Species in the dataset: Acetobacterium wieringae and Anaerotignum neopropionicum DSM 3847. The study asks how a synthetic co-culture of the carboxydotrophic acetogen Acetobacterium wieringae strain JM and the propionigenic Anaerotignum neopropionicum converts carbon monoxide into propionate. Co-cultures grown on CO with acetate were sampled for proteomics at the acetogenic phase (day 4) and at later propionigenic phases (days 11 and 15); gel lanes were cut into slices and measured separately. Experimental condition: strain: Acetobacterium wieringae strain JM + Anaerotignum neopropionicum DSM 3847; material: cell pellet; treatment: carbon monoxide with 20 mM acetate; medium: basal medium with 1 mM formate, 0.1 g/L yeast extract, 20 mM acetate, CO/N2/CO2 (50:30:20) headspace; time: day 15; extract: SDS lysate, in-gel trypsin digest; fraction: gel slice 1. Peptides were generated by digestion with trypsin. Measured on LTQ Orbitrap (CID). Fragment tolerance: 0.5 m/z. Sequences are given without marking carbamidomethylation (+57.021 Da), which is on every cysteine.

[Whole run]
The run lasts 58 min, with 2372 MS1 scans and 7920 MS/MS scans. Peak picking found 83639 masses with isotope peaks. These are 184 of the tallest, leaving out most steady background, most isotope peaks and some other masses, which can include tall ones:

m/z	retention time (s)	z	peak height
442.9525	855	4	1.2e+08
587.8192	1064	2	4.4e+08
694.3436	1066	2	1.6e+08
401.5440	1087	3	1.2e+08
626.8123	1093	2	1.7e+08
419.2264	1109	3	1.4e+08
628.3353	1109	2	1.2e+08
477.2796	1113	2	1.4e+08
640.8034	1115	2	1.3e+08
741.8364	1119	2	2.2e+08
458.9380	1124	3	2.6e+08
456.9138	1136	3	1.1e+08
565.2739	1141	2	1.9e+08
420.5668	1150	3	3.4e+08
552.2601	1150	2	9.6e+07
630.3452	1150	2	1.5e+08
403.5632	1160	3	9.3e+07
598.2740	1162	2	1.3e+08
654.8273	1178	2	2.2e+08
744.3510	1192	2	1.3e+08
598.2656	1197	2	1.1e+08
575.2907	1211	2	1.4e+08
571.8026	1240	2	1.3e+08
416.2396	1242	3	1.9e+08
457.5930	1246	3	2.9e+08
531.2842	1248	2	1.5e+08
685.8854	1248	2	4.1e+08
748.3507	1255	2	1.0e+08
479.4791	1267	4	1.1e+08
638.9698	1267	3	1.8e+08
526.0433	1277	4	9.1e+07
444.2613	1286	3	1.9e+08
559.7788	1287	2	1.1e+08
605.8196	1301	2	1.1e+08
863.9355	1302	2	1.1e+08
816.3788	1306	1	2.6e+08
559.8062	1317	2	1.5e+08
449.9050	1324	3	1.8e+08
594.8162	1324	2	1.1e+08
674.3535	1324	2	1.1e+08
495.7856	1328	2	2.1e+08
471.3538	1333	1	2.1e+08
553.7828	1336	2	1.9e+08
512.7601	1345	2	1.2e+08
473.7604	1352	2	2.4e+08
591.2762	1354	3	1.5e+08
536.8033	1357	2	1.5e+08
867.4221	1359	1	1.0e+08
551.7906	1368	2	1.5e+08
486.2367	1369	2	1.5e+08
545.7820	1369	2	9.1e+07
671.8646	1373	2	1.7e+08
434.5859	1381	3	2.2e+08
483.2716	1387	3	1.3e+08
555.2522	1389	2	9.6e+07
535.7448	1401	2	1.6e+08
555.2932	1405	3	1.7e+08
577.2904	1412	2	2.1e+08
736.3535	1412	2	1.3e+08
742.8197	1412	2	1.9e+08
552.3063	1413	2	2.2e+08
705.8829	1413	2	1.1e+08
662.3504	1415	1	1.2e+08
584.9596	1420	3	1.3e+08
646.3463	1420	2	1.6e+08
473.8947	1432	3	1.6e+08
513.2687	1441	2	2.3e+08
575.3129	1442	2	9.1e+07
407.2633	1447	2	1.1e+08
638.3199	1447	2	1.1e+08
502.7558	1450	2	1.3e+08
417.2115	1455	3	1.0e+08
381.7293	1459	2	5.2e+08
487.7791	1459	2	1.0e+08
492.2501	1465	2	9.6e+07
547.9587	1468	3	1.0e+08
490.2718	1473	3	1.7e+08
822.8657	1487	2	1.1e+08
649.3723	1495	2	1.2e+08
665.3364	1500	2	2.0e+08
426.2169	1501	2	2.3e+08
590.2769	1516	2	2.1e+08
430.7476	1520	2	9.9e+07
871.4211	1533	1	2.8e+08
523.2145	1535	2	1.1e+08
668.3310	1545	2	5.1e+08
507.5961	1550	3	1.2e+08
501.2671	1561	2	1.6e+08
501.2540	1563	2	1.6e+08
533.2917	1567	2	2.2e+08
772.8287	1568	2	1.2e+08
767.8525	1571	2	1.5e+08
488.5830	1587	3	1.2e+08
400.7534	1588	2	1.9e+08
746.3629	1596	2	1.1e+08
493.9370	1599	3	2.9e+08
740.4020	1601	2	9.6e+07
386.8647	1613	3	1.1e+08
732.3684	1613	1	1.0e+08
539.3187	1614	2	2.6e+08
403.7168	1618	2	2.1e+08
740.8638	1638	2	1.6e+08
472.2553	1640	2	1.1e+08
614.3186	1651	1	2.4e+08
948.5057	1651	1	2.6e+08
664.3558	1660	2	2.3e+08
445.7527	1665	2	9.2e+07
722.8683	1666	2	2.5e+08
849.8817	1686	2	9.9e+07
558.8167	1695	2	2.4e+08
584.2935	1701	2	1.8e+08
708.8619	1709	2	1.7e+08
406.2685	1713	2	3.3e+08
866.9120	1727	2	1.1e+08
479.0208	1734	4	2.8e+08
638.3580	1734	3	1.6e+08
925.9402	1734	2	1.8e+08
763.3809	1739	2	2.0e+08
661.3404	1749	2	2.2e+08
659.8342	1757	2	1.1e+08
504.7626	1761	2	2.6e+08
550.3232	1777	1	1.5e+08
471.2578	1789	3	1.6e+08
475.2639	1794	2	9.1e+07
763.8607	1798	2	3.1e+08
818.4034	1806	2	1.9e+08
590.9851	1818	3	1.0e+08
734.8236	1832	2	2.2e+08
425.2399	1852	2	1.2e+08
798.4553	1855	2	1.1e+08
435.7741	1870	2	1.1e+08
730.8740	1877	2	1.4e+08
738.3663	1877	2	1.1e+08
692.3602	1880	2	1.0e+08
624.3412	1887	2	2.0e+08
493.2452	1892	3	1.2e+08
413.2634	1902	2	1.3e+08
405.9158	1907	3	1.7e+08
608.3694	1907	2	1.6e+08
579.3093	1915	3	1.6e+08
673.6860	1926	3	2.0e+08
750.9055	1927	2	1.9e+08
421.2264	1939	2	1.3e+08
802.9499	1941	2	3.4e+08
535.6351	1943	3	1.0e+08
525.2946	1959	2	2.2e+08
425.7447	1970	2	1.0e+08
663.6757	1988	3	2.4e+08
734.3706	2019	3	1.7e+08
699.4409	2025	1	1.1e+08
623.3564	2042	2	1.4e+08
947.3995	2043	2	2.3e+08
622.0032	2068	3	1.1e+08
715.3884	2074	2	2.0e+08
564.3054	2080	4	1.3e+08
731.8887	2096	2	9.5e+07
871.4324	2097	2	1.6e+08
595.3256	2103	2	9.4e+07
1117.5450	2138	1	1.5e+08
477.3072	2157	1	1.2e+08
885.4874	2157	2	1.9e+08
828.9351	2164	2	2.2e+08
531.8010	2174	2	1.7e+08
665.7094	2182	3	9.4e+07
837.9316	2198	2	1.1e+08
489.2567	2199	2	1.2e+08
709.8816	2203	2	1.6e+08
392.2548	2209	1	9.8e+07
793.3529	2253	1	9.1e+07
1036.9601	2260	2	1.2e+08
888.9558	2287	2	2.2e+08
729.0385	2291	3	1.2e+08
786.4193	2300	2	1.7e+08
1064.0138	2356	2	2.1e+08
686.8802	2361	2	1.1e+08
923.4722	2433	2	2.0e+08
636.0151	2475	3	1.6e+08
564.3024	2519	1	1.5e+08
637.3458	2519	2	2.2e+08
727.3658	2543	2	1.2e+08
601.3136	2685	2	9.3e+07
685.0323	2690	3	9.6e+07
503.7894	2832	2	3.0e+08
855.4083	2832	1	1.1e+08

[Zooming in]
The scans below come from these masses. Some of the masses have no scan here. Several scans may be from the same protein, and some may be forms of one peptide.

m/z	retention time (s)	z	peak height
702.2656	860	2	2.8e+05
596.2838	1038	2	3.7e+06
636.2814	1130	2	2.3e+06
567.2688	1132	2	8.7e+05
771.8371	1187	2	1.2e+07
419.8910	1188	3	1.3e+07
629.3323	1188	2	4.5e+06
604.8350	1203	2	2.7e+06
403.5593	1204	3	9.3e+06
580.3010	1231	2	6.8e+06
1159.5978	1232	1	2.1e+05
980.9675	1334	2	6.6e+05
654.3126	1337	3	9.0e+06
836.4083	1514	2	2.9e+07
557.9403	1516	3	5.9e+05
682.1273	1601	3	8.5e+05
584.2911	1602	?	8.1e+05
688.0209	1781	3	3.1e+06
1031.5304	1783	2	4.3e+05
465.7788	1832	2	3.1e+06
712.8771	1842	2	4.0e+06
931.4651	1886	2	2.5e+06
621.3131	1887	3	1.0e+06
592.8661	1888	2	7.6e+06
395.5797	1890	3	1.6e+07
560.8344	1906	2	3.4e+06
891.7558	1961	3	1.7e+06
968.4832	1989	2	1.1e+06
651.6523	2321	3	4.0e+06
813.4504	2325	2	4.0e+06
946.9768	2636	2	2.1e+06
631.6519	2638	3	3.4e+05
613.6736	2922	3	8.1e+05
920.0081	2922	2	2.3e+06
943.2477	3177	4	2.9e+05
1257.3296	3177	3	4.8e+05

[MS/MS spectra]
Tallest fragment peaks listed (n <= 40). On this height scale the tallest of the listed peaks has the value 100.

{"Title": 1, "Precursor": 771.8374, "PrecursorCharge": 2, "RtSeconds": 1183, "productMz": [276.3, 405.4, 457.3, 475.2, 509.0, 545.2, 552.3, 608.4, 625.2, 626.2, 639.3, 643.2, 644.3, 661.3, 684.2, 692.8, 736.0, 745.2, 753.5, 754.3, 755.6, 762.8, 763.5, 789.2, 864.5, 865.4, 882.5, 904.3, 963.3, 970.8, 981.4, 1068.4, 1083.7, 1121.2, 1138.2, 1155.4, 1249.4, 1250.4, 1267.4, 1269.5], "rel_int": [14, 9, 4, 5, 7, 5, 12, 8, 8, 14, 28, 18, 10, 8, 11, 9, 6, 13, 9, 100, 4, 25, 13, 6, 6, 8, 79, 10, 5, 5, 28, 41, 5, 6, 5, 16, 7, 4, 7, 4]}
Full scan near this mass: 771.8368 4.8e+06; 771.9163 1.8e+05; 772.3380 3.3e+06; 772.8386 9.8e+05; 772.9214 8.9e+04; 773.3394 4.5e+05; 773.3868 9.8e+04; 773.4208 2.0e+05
Possible sequences:
- SADNSSVQDSFETR | 99%
Ion assignments: 276.3 y2; 405.4 y3; 457.3 b5-H2O; 475.2 b5; 545.2 b6-NH3; 552.3 y4; 639.3 y5; 643.2 b7-H2O; 661.3 b7; 692.8 y12^2; 754.3 y6; 762.8 precursor-H2O^2; 789.2 b8; 864.5 y7-H2O; 865.4 y7-NH3; 882.5 y7; 904.3 b9; 981.4 y8; 1068.4 y9; 1121.2 b11-NH3; 1155.4 y10; 1249.4 b12-H2O; 1267.4 b12; 1269.5 y11

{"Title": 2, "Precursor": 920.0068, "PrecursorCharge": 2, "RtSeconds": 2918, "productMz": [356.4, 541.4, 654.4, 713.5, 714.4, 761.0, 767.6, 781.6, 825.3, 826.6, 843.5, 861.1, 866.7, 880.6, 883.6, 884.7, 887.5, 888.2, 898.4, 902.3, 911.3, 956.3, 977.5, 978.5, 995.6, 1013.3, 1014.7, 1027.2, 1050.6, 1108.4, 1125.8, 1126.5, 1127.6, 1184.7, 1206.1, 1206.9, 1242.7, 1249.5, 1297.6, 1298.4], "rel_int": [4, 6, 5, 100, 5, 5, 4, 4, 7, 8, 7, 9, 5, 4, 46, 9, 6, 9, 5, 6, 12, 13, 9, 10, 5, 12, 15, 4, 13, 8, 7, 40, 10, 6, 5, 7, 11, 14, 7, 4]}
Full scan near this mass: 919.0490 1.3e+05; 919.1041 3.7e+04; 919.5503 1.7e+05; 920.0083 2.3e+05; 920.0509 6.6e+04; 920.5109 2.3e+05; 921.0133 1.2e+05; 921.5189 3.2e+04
Possible sequences:
- VLIDGVDLMGLPEAQLR | 90%
Ion assignments: 713.5 y6; 714.4 y6 13C; 825.3 b8; 826.6 y7; 883.6 y8; 884.7 y8 13C; 911.3 precursor-H2O^2; 956.3 b9; 995.6 b10-H2O; 1013.3 b10; 1014.7 y9; 1126.5 b11; 1242.7 y11

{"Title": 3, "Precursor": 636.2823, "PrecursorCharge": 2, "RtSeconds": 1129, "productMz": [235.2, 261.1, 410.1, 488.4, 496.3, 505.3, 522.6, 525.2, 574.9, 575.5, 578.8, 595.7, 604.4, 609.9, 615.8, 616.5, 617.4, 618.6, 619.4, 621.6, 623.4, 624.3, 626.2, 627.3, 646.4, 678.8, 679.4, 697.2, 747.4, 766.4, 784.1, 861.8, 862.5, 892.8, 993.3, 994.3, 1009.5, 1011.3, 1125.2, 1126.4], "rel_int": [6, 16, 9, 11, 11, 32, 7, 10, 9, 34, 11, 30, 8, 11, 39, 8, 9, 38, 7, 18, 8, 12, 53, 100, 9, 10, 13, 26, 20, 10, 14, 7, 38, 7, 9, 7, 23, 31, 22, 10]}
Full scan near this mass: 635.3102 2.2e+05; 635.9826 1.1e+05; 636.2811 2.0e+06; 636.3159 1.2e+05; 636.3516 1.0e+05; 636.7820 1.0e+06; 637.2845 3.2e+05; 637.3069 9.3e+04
Possible sequences:
- DFM(+15.99)DTASNINK | 99%
Ion assignments: 235.2 a2; 261.1 y2; 410.1 b3; 488.4 y4; 496.3 y9-H2O^2; 505.3 y9^2; 525.2 b4; 575.5 y5; 578.8 y10^2; 626.2 b5; 627.3 precursor-H2O^2; 646.4 y6; 679.4 b6-H2O; 697.2 b6; 747.4 y7; 766.4 b7-H2O; 784.1 b7; 862.5 y8; 993.3 b9-H2O; 1009.5 y9; 1011.3 b9

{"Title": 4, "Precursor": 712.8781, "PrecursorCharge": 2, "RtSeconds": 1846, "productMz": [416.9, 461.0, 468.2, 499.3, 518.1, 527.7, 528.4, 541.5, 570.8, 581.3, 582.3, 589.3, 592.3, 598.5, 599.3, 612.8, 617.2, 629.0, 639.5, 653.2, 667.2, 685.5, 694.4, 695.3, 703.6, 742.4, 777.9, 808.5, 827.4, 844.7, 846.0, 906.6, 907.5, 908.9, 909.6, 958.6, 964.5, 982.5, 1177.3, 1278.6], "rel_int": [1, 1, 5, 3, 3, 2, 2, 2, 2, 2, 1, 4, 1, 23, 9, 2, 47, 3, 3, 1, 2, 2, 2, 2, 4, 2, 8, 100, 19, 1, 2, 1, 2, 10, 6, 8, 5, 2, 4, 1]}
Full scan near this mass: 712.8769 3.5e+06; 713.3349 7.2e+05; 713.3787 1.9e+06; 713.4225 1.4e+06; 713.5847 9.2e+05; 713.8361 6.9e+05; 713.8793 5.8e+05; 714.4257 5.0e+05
Possible sequences:
- AEMEGVPLPPGVTK | 99%
Ion assignments: 518.1 b5; 589.3 a6; 598.5 y6; 617.2 b6; 808.5 y8; 827.4 b8; 907.5 y9; 964.5 y10

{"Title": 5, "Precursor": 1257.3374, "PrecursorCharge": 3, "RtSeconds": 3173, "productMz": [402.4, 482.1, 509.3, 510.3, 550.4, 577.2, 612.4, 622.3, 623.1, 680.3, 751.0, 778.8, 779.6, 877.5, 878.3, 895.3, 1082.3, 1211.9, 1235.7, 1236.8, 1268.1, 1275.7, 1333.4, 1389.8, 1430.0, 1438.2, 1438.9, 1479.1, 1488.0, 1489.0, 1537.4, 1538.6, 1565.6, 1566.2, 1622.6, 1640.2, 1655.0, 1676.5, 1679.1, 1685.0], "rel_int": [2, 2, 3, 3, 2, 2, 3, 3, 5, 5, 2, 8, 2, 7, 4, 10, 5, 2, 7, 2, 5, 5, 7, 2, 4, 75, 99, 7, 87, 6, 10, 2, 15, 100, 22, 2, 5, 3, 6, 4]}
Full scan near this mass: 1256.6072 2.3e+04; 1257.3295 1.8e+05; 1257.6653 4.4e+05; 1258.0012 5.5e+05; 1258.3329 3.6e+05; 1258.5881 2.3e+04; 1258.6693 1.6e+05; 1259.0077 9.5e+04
Possible sequences:
- QGLDLIGVVPLDQNVFEYDAYGKPLVQLPADSPAK | 90%
Ion assignments: 402.4 y4; 509.3 b5-H2O; 510.3 b5-NH3; 612.4 a6; 622.3 b6-H2O; 680.3 b7-NH3; 877.5 b9-H2O; 895.3 b9; 1235.7 y12; 1236.8 y12 13C; 1268.1 b23^2; 1275.7 y23^2; 1333.4 y24^2; 1389.8 y25^2; 1438.2 y26^2; 1488.0 y27^2; 1537.4 y28^2; 1566.2 y29^2; 1622.6 y30^2; 1655.0 y16; 1679.1 y31^2; 1685.0 b31^2

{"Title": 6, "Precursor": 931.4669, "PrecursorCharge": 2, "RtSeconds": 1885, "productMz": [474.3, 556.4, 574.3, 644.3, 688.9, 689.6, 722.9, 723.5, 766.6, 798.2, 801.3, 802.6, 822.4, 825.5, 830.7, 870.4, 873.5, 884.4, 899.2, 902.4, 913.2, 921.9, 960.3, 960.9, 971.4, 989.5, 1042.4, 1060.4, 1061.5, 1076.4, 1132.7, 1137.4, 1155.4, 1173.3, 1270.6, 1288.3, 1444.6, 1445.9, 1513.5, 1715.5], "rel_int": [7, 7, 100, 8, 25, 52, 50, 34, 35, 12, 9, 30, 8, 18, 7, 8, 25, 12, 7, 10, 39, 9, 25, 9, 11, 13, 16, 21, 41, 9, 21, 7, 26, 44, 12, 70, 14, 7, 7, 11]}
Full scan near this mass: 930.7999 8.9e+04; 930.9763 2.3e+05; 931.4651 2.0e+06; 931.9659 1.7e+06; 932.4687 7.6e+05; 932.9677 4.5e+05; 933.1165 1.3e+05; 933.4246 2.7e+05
Possible sequences:
- VLLCDEATSALDPQTTK | 99%
Ion assignments: 556.4 y5-H2O; 574.3 y5; 688.9 y13^2; 689.6 y6; 801.3 b7; 802.6 y7; 825.5 y15^2; 873.5 y8; 884.4 b8-H2O; 902.4 b8; 960.3 y9; 971.4 b9-H2O; 989.5 b9; 1042.4 b10-H2O; 1060.4 b10; 1061.5 y10; 1132.7 y11; 1155.4 b11-H2O; 1173.3 b11; 1270.6 b12-H2O; 1288.3 b12; 1513.5 b14

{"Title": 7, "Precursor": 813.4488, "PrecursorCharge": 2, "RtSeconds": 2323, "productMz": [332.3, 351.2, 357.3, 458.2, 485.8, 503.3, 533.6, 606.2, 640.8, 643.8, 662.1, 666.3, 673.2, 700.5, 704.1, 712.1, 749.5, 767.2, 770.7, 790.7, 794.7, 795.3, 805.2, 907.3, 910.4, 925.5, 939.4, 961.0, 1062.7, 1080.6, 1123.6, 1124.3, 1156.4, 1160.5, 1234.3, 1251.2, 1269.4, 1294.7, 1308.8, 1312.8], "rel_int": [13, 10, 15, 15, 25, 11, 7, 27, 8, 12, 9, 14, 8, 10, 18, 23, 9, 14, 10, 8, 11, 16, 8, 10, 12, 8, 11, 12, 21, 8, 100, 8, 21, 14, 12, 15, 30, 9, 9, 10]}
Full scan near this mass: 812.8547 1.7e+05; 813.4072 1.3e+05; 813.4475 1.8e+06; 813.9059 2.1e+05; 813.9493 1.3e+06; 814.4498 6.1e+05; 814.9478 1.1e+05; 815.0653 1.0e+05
Possible sequences:
- GLM(+15.99)ANPSGGIIELPIK | 70%
- other | 30%
Ion assignments: 357.3 y3; 712.1 y6; 805.2 precursor-NH3^2; 939.4 y9; 1123.6 y11; 1156.4 b12; 1269.4 b13; 1308.8 y13

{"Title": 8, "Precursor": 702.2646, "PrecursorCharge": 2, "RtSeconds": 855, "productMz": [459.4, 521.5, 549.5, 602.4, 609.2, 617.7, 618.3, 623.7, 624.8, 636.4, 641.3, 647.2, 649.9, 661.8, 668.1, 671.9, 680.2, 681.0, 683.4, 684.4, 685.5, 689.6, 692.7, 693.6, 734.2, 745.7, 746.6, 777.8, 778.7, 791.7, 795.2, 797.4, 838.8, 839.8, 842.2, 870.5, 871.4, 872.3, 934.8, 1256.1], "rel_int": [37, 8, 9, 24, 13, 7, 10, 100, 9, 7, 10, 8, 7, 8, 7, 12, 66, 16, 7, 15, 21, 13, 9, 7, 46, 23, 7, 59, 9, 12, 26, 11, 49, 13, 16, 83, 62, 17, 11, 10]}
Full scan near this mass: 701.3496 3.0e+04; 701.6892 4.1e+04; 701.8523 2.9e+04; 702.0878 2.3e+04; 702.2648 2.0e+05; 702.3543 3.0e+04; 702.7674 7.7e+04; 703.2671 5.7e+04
Possible sequences:
- TGETGYDAM(+15.99)QGEE | 90%
Ion assignments: 609.2 y5 or b6; 680.2 y6; 795.2 y7 or b8

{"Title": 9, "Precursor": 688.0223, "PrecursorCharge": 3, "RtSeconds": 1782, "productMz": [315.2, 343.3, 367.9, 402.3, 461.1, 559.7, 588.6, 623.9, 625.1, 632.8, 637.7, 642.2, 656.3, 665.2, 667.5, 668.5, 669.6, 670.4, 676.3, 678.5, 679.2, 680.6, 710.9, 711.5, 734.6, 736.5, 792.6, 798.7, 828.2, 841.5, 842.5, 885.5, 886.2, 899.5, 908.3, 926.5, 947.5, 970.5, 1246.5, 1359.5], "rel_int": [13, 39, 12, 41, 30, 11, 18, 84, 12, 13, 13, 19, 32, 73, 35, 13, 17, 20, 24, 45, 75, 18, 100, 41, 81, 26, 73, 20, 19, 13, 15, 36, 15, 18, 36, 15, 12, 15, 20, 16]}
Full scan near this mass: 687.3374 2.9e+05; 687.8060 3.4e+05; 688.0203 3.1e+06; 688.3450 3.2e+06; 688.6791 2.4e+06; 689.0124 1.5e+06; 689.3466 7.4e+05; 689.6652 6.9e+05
Possible sequences:
- EYDAYGKPLVQLPADSPAK | 99%
Ion assignments: 315.2 y3; 343.3 y7^2; 402.3 y4; 588.6 y6; 623.9 b11-H2O^2; 632.8 b11^2; 642.2 b5; 680.6 b12-H2O^2; 710.9 y14^2; 792.6 y15^2; 798.7 y8; 828.2 y16^2; 885.5 y17^2; 926.5 y9

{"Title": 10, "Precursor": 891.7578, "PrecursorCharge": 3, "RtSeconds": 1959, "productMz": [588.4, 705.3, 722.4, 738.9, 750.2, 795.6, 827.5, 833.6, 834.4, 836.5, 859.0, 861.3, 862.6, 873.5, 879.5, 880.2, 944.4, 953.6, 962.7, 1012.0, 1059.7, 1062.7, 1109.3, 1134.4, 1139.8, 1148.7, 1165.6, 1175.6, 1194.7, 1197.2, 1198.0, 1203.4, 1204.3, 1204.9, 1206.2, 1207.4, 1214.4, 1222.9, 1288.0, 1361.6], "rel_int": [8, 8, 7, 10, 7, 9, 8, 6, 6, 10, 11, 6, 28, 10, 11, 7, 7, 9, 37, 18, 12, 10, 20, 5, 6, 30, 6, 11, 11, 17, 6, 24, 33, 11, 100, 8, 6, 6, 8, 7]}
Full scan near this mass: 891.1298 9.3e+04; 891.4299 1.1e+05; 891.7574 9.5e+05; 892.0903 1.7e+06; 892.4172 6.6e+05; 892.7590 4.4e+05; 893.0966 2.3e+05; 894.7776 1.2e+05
Possible sequences:
- VYDGDTVEAGDEITEGSVNPHDILK | 99%
Ion assignments: 705.3 y6-NH3; 722.4 y6; 750.2 b7; 834.4 y15^2; 836.5 y7; 859.0 y24^3; 862.6 y16^2; 879.5 b8; 953.6 y18-H2O^2; 962.7 y18^2; 1012.0 y19^2; 1062.7 y20^2; 1139.8 y22-H2O^2; 1148.7 y22^2; 1197.2 y23-H2O^2; 1206.2 y23^2; 1288.0 y24^2

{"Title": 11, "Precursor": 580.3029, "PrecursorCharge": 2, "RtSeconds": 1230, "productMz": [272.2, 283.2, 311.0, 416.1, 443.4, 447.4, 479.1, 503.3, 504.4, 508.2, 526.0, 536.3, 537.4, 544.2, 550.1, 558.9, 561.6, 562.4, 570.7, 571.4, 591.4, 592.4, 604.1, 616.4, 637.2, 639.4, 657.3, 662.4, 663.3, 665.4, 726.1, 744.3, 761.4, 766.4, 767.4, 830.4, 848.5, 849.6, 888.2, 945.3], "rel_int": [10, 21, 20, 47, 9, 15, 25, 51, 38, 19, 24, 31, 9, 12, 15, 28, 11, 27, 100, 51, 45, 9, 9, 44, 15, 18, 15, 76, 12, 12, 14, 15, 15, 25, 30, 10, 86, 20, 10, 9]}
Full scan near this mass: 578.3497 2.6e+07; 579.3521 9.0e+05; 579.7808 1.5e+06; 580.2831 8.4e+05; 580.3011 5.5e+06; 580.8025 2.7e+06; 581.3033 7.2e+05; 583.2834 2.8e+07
Possible sequences:
- EAETLISGSPR | 99%
Ion assignments: 272.2 y2; 416.1 y4; 503.3 y5; 544.2 b5; 571.4 precursor-H2O^2; 616.4 y6; 639.4 b6-H2O; 657.3 b6; 744.3 b7; 830.4 y8; 888.2 b9

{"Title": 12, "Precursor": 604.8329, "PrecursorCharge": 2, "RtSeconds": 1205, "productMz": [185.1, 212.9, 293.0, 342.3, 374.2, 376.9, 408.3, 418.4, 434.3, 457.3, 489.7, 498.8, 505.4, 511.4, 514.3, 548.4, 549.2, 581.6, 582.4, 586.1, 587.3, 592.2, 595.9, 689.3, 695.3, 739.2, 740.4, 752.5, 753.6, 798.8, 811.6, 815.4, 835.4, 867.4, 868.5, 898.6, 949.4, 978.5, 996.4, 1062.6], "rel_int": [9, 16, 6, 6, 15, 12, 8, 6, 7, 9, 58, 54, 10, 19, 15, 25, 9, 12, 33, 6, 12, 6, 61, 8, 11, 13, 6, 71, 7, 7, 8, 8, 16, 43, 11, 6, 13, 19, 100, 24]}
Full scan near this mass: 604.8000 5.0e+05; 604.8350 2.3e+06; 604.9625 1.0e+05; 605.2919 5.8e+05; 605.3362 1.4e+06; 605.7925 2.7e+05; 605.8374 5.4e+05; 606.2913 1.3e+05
Possible sequences:
- LVEDGLAHNIK | 99%
Ion assignments: 185.1 a2; 212.9 b2; 342.3 b3; 374.2 y3; 376.9 y7^2; 418.4 b8^2; 434.3 y8^2; 457.3 b4; 489.7 y9-H2O^2; 498.8 y9^2; 511.4 y4; 514.3 b5; 548.4 y10^2; 582.4 y5; 595.9 precursor-H2O^2; 695.3 y6; 752.5 y7; 753.6 y7 13C; 835.4 b8; 867.4 y8; 868.5 y8 13C; 949.4 b9; 978.5 y9-H2O; 996.4 y9; 1062.6 b10

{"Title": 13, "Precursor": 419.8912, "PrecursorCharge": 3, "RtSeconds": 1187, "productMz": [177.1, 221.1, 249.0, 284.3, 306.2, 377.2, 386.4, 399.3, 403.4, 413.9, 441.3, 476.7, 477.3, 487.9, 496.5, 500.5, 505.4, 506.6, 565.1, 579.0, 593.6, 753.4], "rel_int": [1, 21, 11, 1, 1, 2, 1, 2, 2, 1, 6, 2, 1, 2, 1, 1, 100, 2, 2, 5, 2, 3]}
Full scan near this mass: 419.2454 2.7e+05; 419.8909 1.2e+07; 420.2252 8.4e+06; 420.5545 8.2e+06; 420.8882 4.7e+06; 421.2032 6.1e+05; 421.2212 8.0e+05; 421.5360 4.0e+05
Possible sequences:
- TFGAGAGEIHAVK | 99%
Ion assignments: 221.1 a2; 249.0 b2; 441.3 y9^2; 476.7 y10^2; 505.4 y11^2; 579.0 y12^2; 753.4 y7

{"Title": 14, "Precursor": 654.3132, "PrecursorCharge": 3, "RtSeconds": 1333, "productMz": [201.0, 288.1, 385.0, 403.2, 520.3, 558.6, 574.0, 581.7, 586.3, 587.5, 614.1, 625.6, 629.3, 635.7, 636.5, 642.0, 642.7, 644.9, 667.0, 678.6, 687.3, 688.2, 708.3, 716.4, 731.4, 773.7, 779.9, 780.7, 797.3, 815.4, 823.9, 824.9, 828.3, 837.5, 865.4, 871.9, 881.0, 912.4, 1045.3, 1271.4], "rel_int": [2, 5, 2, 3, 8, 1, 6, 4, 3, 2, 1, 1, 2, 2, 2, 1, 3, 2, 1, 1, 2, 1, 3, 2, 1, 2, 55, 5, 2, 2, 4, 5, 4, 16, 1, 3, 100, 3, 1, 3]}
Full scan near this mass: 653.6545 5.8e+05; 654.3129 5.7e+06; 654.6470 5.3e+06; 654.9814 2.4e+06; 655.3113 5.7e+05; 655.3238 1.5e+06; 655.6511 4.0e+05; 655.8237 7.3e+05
Possible sequences:
- SLSDPEGEPHPVPESDLR | 99%
Ion assignments: 201.0 b2; 520.3 y14^3; 716.4 y6; 779.9 y14^2 or b15^2; 837.5 y15^2 or b16^2; 871.9 y16-H2O^2; 881.0 y16^2

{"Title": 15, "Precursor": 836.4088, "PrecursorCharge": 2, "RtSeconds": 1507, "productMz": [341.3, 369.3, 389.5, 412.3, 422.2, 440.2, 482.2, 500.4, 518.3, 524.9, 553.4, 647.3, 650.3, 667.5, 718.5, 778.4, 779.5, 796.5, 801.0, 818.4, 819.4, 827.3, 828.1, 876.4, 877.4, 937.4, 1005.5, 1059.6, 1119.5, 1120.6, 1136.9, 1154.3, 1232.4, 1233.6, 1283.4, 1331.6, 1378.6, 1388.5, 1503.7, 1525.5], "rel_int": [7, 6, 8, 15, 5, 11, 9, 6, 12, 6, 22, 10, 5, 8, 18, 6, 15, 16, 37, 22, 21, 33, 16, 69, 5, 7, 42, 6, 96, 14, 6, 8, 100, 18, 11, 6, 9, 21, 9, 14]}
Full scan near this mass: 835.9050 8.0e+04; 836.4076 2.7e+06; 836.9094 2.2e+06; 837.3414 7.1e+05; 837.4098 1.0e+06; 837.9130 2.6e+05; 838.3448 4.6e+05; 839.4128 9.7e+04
Possible sequences:
- APDGVLNEGTAEEIEK | 99%
Ion assignments: 341.3 b4; 412.3 a5; 422.2 b5-H2O; 440.2 b5; 518.3 y4; 553.4 b6; 647.3 y5; 650.3 b7-NH3; 667.5 b7; 718.5 y6; 778.4 b8-H2O; 779.5 b8-NH3; 796.5 b8; 801.0 y15^2; 819.4 y7; 827.3 precursor-H2O^2; 876.4 y8; 877.4 y8 13C; 937.4 b10-NH3; 1005.5 y9; 1119.5 y10; 1120.6 y10 13C; 1232.4 y11; 1283.4 b13; 1331.6 y12; 1378.6 b14-H2O; 1388.5 y13; 1503.7 y14

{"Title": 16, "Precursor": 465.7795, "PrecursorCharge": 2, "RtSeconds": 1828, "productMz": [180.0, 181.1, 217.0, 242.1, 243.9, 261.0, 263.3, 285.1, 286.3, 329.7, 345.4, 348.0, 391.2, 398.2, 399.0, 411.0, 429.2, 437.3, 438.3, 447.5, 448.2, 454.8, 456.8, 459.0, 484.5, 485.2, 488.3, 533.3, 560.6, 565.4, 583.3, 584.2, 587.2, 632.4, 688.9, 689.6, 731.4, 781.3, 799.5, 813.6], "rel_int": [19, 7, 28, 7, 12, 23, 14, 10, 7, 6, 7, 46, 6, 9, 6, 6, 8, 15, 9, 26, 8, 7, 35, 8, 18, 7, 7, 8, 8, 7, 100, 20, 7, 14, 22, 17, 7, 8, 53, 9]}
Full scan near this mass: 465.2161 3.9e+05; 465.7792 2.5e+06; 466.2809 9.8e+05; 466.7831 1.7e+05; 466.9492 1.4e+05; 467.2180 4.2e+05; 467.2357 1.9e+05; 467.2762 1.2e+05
Possible sequences:
- IKELVSEL | 99%
Ion assignments: 242.1 b2; 261.0 y2; 348.0 y3; 429.2 y4-H2O; 447.5 y4; 456.8 precursor-H2O^2; 484.5 b4; 565.4 b5-H2O; 583.3 b5; 584.2 b5 13C; 689.6 y6; 781.3 b7-H2O; 799.5 b7

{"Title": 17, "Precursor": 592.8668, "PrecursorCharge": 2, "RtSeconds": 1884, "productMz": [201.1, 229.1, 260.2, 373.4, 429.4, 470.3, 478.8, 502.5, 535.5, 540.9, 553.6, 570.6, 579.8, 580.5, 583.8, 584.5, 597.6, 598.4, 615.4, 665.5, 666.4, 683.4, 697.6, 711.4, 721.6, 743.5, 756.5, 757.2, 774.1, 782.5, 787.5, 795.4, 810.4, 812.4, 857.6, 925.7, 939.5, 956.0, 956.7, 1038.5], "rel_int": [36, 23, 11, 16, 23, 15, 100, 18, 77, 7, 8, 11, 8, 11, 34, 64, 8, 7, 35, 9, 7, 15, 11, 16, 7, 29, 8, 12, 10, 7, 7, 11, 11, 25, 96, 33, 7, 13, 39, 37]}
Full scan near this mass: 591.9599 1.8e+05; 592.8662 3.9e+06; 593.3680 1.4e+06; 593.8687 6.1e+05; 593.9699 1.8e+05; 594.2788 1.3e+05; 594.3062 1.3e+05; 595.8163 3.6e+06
Possible sequences:
- DIVNKLEIIK | 99%
Ion assignments: 201.1 a2; 229.1 b2; 260.2 y2; 373.4 y3; 429.4 y7^2; 478.8 y8^2; 502.5 y4; 535.5 y9^2; 583.8 precursor-H2O^2; 615.4 y5; 665.5 b6-H2O; 683.4 b6; 743.5 y6; 795.4 b7-NH3; 812.4 b7; 857.6 y7; 925.7 b8; 939.5 y8-NH3; 956.7 y8; 1038.5 b9

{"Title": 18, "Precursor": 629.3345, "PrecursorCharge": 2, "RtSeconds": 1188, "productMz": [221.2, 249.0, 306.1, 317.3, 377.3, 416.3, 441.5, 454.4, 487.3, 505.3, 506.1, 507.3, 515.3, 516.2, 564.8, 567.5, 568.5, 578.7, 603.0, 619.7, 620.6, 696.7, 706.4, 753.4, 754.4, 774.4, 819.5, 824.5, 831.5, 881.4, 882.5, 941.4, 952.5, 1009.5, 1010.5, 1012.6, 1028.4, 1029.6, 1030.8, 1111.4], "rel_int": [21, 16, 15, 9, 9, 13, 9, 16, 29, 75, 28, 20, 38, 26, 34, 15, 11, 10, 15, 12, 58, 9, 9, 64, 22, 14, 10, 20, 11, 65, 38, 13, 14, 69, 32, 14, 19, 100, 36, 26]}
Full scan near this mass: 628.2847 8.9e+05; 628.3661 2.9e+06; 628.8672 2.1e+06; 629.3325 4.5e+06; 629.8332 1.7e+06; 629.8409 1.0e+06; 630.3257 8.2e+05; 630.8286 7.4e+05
The same neutral mass as scan 13, at another charge and at about the same time. Shared peaks include scan 13's b2, y7, y9^2 and y12^2.
Possible sequences:
- TFGAGAGEIHAVK | 99%
Ion assignments: 221.2 a2; 249.0 b2; 306.1 b3; 317.3 y3; 377.3 b4 or y7^2; 416.3 b5-H2O; 441.5 y9^2; 454.4 y4; 487.3 b6-H2O; 505.3 b6; 567.5 y5; 578.7 y12^2; 620.6 precursor-H2O^2; 753.4 y7; 754.4 y7 13C; 824.5 y8; 881.4 y9; 882.5 y9 13C; 941.4 b10; 952.5 y10; 1009.5 y11; 1010.5 y11 13C; 1012.6 b11; 1111.4 b12

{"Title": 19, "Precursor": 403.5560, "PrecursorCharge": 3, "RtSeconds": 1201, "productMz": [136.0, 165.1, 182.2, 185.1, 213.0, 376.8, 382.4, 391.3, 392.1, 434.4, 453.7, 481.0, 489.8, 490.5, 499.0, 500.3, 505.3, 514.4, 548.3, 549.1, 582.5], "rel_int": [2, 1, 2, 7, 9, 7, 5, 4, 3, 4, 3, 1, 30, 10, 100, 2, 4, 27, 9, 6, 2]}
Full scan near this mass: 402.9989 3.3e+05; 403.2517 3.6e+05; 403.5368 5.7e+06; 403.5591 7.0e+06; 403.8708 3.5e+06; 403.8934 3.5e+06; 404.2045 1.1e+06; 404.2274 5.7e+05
The same neutral mass as scan 12, in a different charge state and at about the same time. Recurring here: scan 12's b2, b5, y5, y7^2, y8^2, y9^2 and y10^2.
Possible sequences:
- LVEDGLAHNIK | 90%
Ion assignments: 213.0 b2; 376.8 y7^2; 434.4 y8^2; 489.8 y9-H2O^2; 499.0 y9^2; 514.4 b5; 548.3 y10^2; 582.5 y5

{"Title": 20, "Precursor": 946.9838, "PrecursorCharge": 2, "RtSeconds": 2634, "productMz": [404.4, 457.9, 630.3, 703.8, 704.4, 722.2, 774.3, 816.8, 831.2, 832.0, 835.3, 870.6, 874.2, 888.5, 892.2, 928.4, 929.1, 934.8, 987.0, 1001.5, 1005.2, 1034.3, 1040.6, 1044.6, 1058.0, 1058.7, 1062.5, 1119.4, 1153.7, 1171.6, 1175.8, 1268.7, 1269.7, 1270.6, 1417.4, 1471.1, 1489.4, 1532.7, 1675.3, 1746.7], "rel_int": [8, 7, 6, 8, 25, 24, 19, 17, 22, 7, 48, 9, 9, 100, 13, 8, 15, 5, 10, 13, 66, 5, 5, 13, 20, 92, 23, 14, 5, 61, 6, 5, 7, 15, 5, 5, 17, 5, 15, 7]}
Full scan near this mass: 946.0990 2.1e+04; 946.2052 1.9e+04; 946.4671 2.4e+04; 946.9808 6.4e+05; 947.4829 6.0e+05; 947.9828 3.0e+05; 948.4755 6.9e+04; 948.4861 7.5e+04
Possible sequences:
- EACDFVIGLGGGSIIDAAK | 90%
Ion assignments: 404.4 y4; 457.9 b4-H2O; 630.3 y6; 704.4 b6-H2O; 722.2 b6; 774.3 y8; 831.2 y9; 832.0 y9 13C; 835.3 b7; 874.2 b8-H2O; 888.5 y10; 892.2 b8; 1001.5 y11; 1005.2 b9; 1034.3 a10; 1040.6 y12-H2O; 1058.7 y12; 1062.5 b10; 1119.4 b11; 1153.7 y13-H2O; 1171.6 y13; 1270.6 y14; 1489.4 b15; 1532.7 y16; 1746.7 b18

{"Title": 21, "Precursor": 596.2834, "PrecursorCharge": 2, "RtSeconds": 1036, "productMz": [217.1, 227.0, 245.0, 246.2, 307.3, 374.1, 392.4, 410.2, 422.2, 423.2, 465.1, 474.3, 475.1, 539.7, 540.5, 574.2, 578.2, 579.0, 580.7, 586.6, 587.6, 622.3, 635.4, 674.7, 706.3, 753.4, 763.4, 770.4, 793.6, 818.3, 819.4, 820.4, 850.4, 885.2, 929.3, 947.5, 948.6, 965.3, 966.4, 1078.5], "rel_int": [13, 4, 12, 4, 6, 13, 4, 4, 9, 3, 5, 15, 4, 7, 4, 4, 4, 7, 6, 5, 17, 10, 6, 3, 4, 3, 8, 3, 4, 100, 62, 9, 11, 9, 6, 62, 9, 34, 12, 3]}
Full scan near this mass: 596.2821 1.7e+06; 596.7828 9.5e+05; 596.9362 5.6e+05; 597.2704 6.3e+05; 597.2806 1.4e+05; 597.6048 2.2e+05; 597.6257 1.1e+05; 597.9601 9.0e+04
Possible sequences:
- IMEPVDDGSTK | 99%
Ion assignments: 217.1 a2; 227.0 b2-H2O; 245.0 b2; 374.1 b3; 465.1 y9-H2O^2; 474.3 y9^2; 539.7 y10^2; 622.3 y6; 818.3 y8; 819.4 y8 13C; 929.3 y9-H2O; 947.5 y9; 948.6 y9 13C; 1078.5 y10

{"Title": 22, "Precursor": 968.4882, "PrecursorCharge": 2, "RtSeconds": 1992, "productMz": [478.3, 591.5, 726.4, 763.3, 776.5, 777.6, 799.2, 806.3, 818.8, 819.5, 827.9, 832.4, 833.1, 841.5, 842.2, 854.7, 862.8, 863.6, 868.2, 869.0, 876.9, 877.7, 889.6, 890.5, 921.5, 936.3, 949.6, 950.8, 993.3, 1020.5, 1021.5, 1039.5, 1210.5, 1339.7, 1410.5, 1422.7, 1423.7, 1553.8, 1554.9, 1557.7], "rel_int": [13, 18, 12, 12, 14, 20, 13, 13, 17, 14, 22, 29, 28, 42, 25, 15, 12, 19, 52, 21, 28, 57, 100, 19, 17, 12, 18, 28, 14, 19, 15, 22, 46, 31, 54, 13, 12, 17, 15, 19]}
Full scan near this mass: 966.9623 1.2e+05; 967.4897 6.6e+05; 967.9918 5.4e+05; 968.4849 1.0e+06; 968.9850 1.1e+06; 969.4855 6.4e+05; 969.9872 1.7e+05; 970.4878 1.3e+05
Possible sequences:
- LNQAVAEGNGYDLLVM(+15.99)GR | 99%
Ion assignments: 478.3 y4; 591.5 y5; 726.4 b7; 819.5 y7; 936.3 b10-H2O; 1039.5 y9; 1210.5 y11; 1339.7 y12; 1410.5 y13; 1557.7 b15

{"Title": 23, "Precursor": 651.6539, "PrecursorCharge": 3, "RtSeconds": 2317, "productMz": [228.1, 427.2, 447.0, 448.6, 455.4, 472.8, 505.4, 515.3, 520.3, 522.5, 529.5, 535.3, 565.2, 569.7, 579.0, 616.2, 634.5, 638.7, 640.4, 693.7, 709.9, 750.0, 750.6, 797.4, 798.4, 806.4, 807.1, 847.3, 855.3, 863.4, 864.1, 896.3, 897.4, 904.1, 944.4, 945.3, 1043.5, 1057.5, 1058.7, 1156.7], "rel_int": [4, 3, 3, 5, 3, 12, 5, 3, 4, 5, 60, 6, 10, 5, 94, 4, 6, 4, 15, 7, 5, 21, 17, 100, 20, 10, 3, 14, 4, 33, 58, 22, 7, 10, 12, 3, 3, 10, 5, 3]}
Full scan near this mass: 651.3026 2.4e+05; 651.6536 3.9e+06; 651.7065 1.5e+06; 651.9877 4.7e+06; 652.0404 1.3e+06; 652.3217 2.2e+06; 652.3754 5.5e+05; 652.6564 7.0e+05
Possible sequences:
- LFERDPGELVFDDCLK | 90%
Ion assignments: 448.6 y7^2; 472.8 b8^2; 505.4 y8^2; 520.3 b9-H2O^2; 529.5 b9^2; 535.3 y4; 565.2 y14^3; 579.0 b10^2; 709.9 b12^2; 797.4 y6; 798.4 y6 13C; 847.3 b14^2 or y14^2; 896.3 y7; 897.4 y7 13C; 904.1 b15^2; 944.4 b8; 945.3 b8 13C; 1057.5 b9; 1156.7 b10

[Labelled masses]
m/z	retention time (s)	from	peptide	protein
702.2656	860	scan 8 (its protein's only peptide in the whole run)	TGETGYDAM(+15.99)QGEE	amtB (rests on one peptide)
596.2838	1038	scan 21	IMEPVDDGSTK	Uncharacterized protein (A0A5D0WN17)
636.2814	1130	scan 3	DFM(+15.99)DTASNINK	Methionine import ATP-binding protein MetN (A0A136WE88)
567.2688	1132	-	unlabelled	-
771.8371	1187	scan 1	SADNSSVQDSFETR	Uncharacterized protein (A0A5D0WN17)
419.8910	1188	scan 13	TFGAGAGEIHAVK	Methionine import ATP-binding protein MetN (A0A136WE88)
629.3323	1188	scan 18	TFGAGAGEIHAVK	Methionine import ATP-binding protein MetN (A0A136WE88)
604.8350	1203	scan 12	LVEDGLAHNIK	rpoC
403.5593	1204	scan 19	LVEDGLAHNIK	rpoC
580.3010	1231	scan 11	EAETLISGSPR	Uncharacterized protein (A0A5D0WN17)
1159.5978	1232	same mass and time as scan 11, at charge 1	EAETLISGSPR	Uncharacterized protein (A0A5D0WN17)
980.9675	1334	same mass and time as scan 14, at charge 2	SLSDPEGEPHPVPESDLR	Uncharacterized protein (A0A5D0WN17)
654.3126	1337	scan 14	SLSDPEGEPHPVPESDLR	Uncharacterized protein (A0A5D0WN17)
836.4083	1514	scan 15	APDGVLNEGTAEEIEK	AAA family ATPase (A0A5D0WUD9)
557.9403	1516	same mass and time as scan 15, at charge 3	APDGVLNEGTAEEIEK	AAA family ATPase (A0A5D0WUD9)
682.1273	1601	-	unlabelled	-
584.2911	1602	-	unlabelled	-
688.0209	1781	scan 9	EYDAYGKPLVQLPADSPAK	AAA family ATPase (A0A5D0WUD9)
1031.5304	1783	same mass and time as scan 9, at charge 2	EYDAYGKPLVQLPADSPAK	AAA family ATPase (A0A5D0WUD9)
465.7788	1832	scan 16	IKELVSEL	AAA family ATPase (A0A5D0WUD9)
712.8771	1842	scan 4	AEMEGVPLPPGVTK	AAA family ATPase (A0A5D0WUD9)
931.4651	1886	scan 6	VLLCDEATSALDPQTTK	Methionine import ATP-binding protein MetN (A0A136WE88)
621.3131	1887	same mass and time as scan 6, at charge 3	VLLCDEATSALDPQTTK	Methionine import ATP-binding protein MetN (A0A136WE88)
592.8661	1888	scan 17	DIVNKLEIIK	AAA family ATPase (A0A5D0WUD9)
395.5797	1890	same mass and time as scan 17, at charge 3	DIVNKLEIIK	AAA family ATPase (A0A5D0WUD9)
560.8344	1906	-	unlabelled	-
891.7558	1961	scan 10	VYDGDTVEAGDEITEGSVNPHDILK	rpoC
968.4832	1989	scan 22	LNQAVAEGNGYDLLVM(+15.99)GR	AAA family ATPase (A0A5D0WUD9)
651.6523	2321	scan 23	LFERDPGELVFDDCLK	adhB
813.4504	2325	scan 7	GLM(+15.99)ANPSGGIIELPIK (uncertain)	rpoC, if the peptide is right
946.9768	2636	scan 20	EACDFVIGLGGGSIIDAAK	adhB
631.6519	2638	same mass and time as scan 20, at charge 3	EACDFVIGLGGGSIIDAAK	adhB
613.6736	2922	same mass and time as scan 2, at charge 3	VLIDGVDLMGLPEAQLR	Methionine import ATP-binding protein MetN (A0A136WE88)
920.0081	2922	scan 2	VLIDGVDLMGLPEAQLR	Methionine import ATP-binding protein MetN (A0A136WE88)
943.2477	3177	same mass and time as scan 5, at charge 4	QGLDLIGVVPLDQNVFEYDAYGKPLVQLPADSPAK	AAA family ATPase (A0A5D0WUD9)
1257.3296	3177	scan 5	QGLDLIGVVPLDQNVFEYDAYGKPLVQLPADSPAK	AAA family ATPase (A0A5D0WUD9)

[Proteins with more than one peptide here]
- Scans 1, 11, 14 and 21: 4 peptides of Uncharacterized protein (FXB42_07385, A0A5D0WN17, Acetobacterium wieringae). These scans cover residues 267-280, 312-322, 388-405 and 476-486 of its 561 residues.
- Scans 2, 3, 6, 13 and 18: 4 peptides of Methionine import ATP-binding protein MetN (metN_2, A0A136WE88, Anaerotignum neopropionicum). These scans cover residues 10-22, 62-78, 161-177 and 239-249 of its 343 residues.
- Scans 4, 5, 9, 15, 16, 17 and 22: 7 peptides of AAA family ATPase (FXB42_03280, A0A5D0WUD9, Acetobacterium wieringae). These scans cover residues 67-80, 88-105, 172-179, 193-243 and 248-257 of its 262 residues.
- Scans 10, 12 and 19: 2 peptides of DNA-directed RNA polymerase subunit beta' (rpoC, A0A136WDM9, Anaerotignum neopropionicum). These scans cover residues 379-389 and 1018-1042 of its 1213 residues. Scan 7 may belong here too.
- Scans 20 and 23: 2 peptides of Alcohol dehydrogenase 2 (adhB, A0A136WHM9, Anaerotignum neopropionicum). These scans cover residues 86-104 and 367-382 of its 389 residues.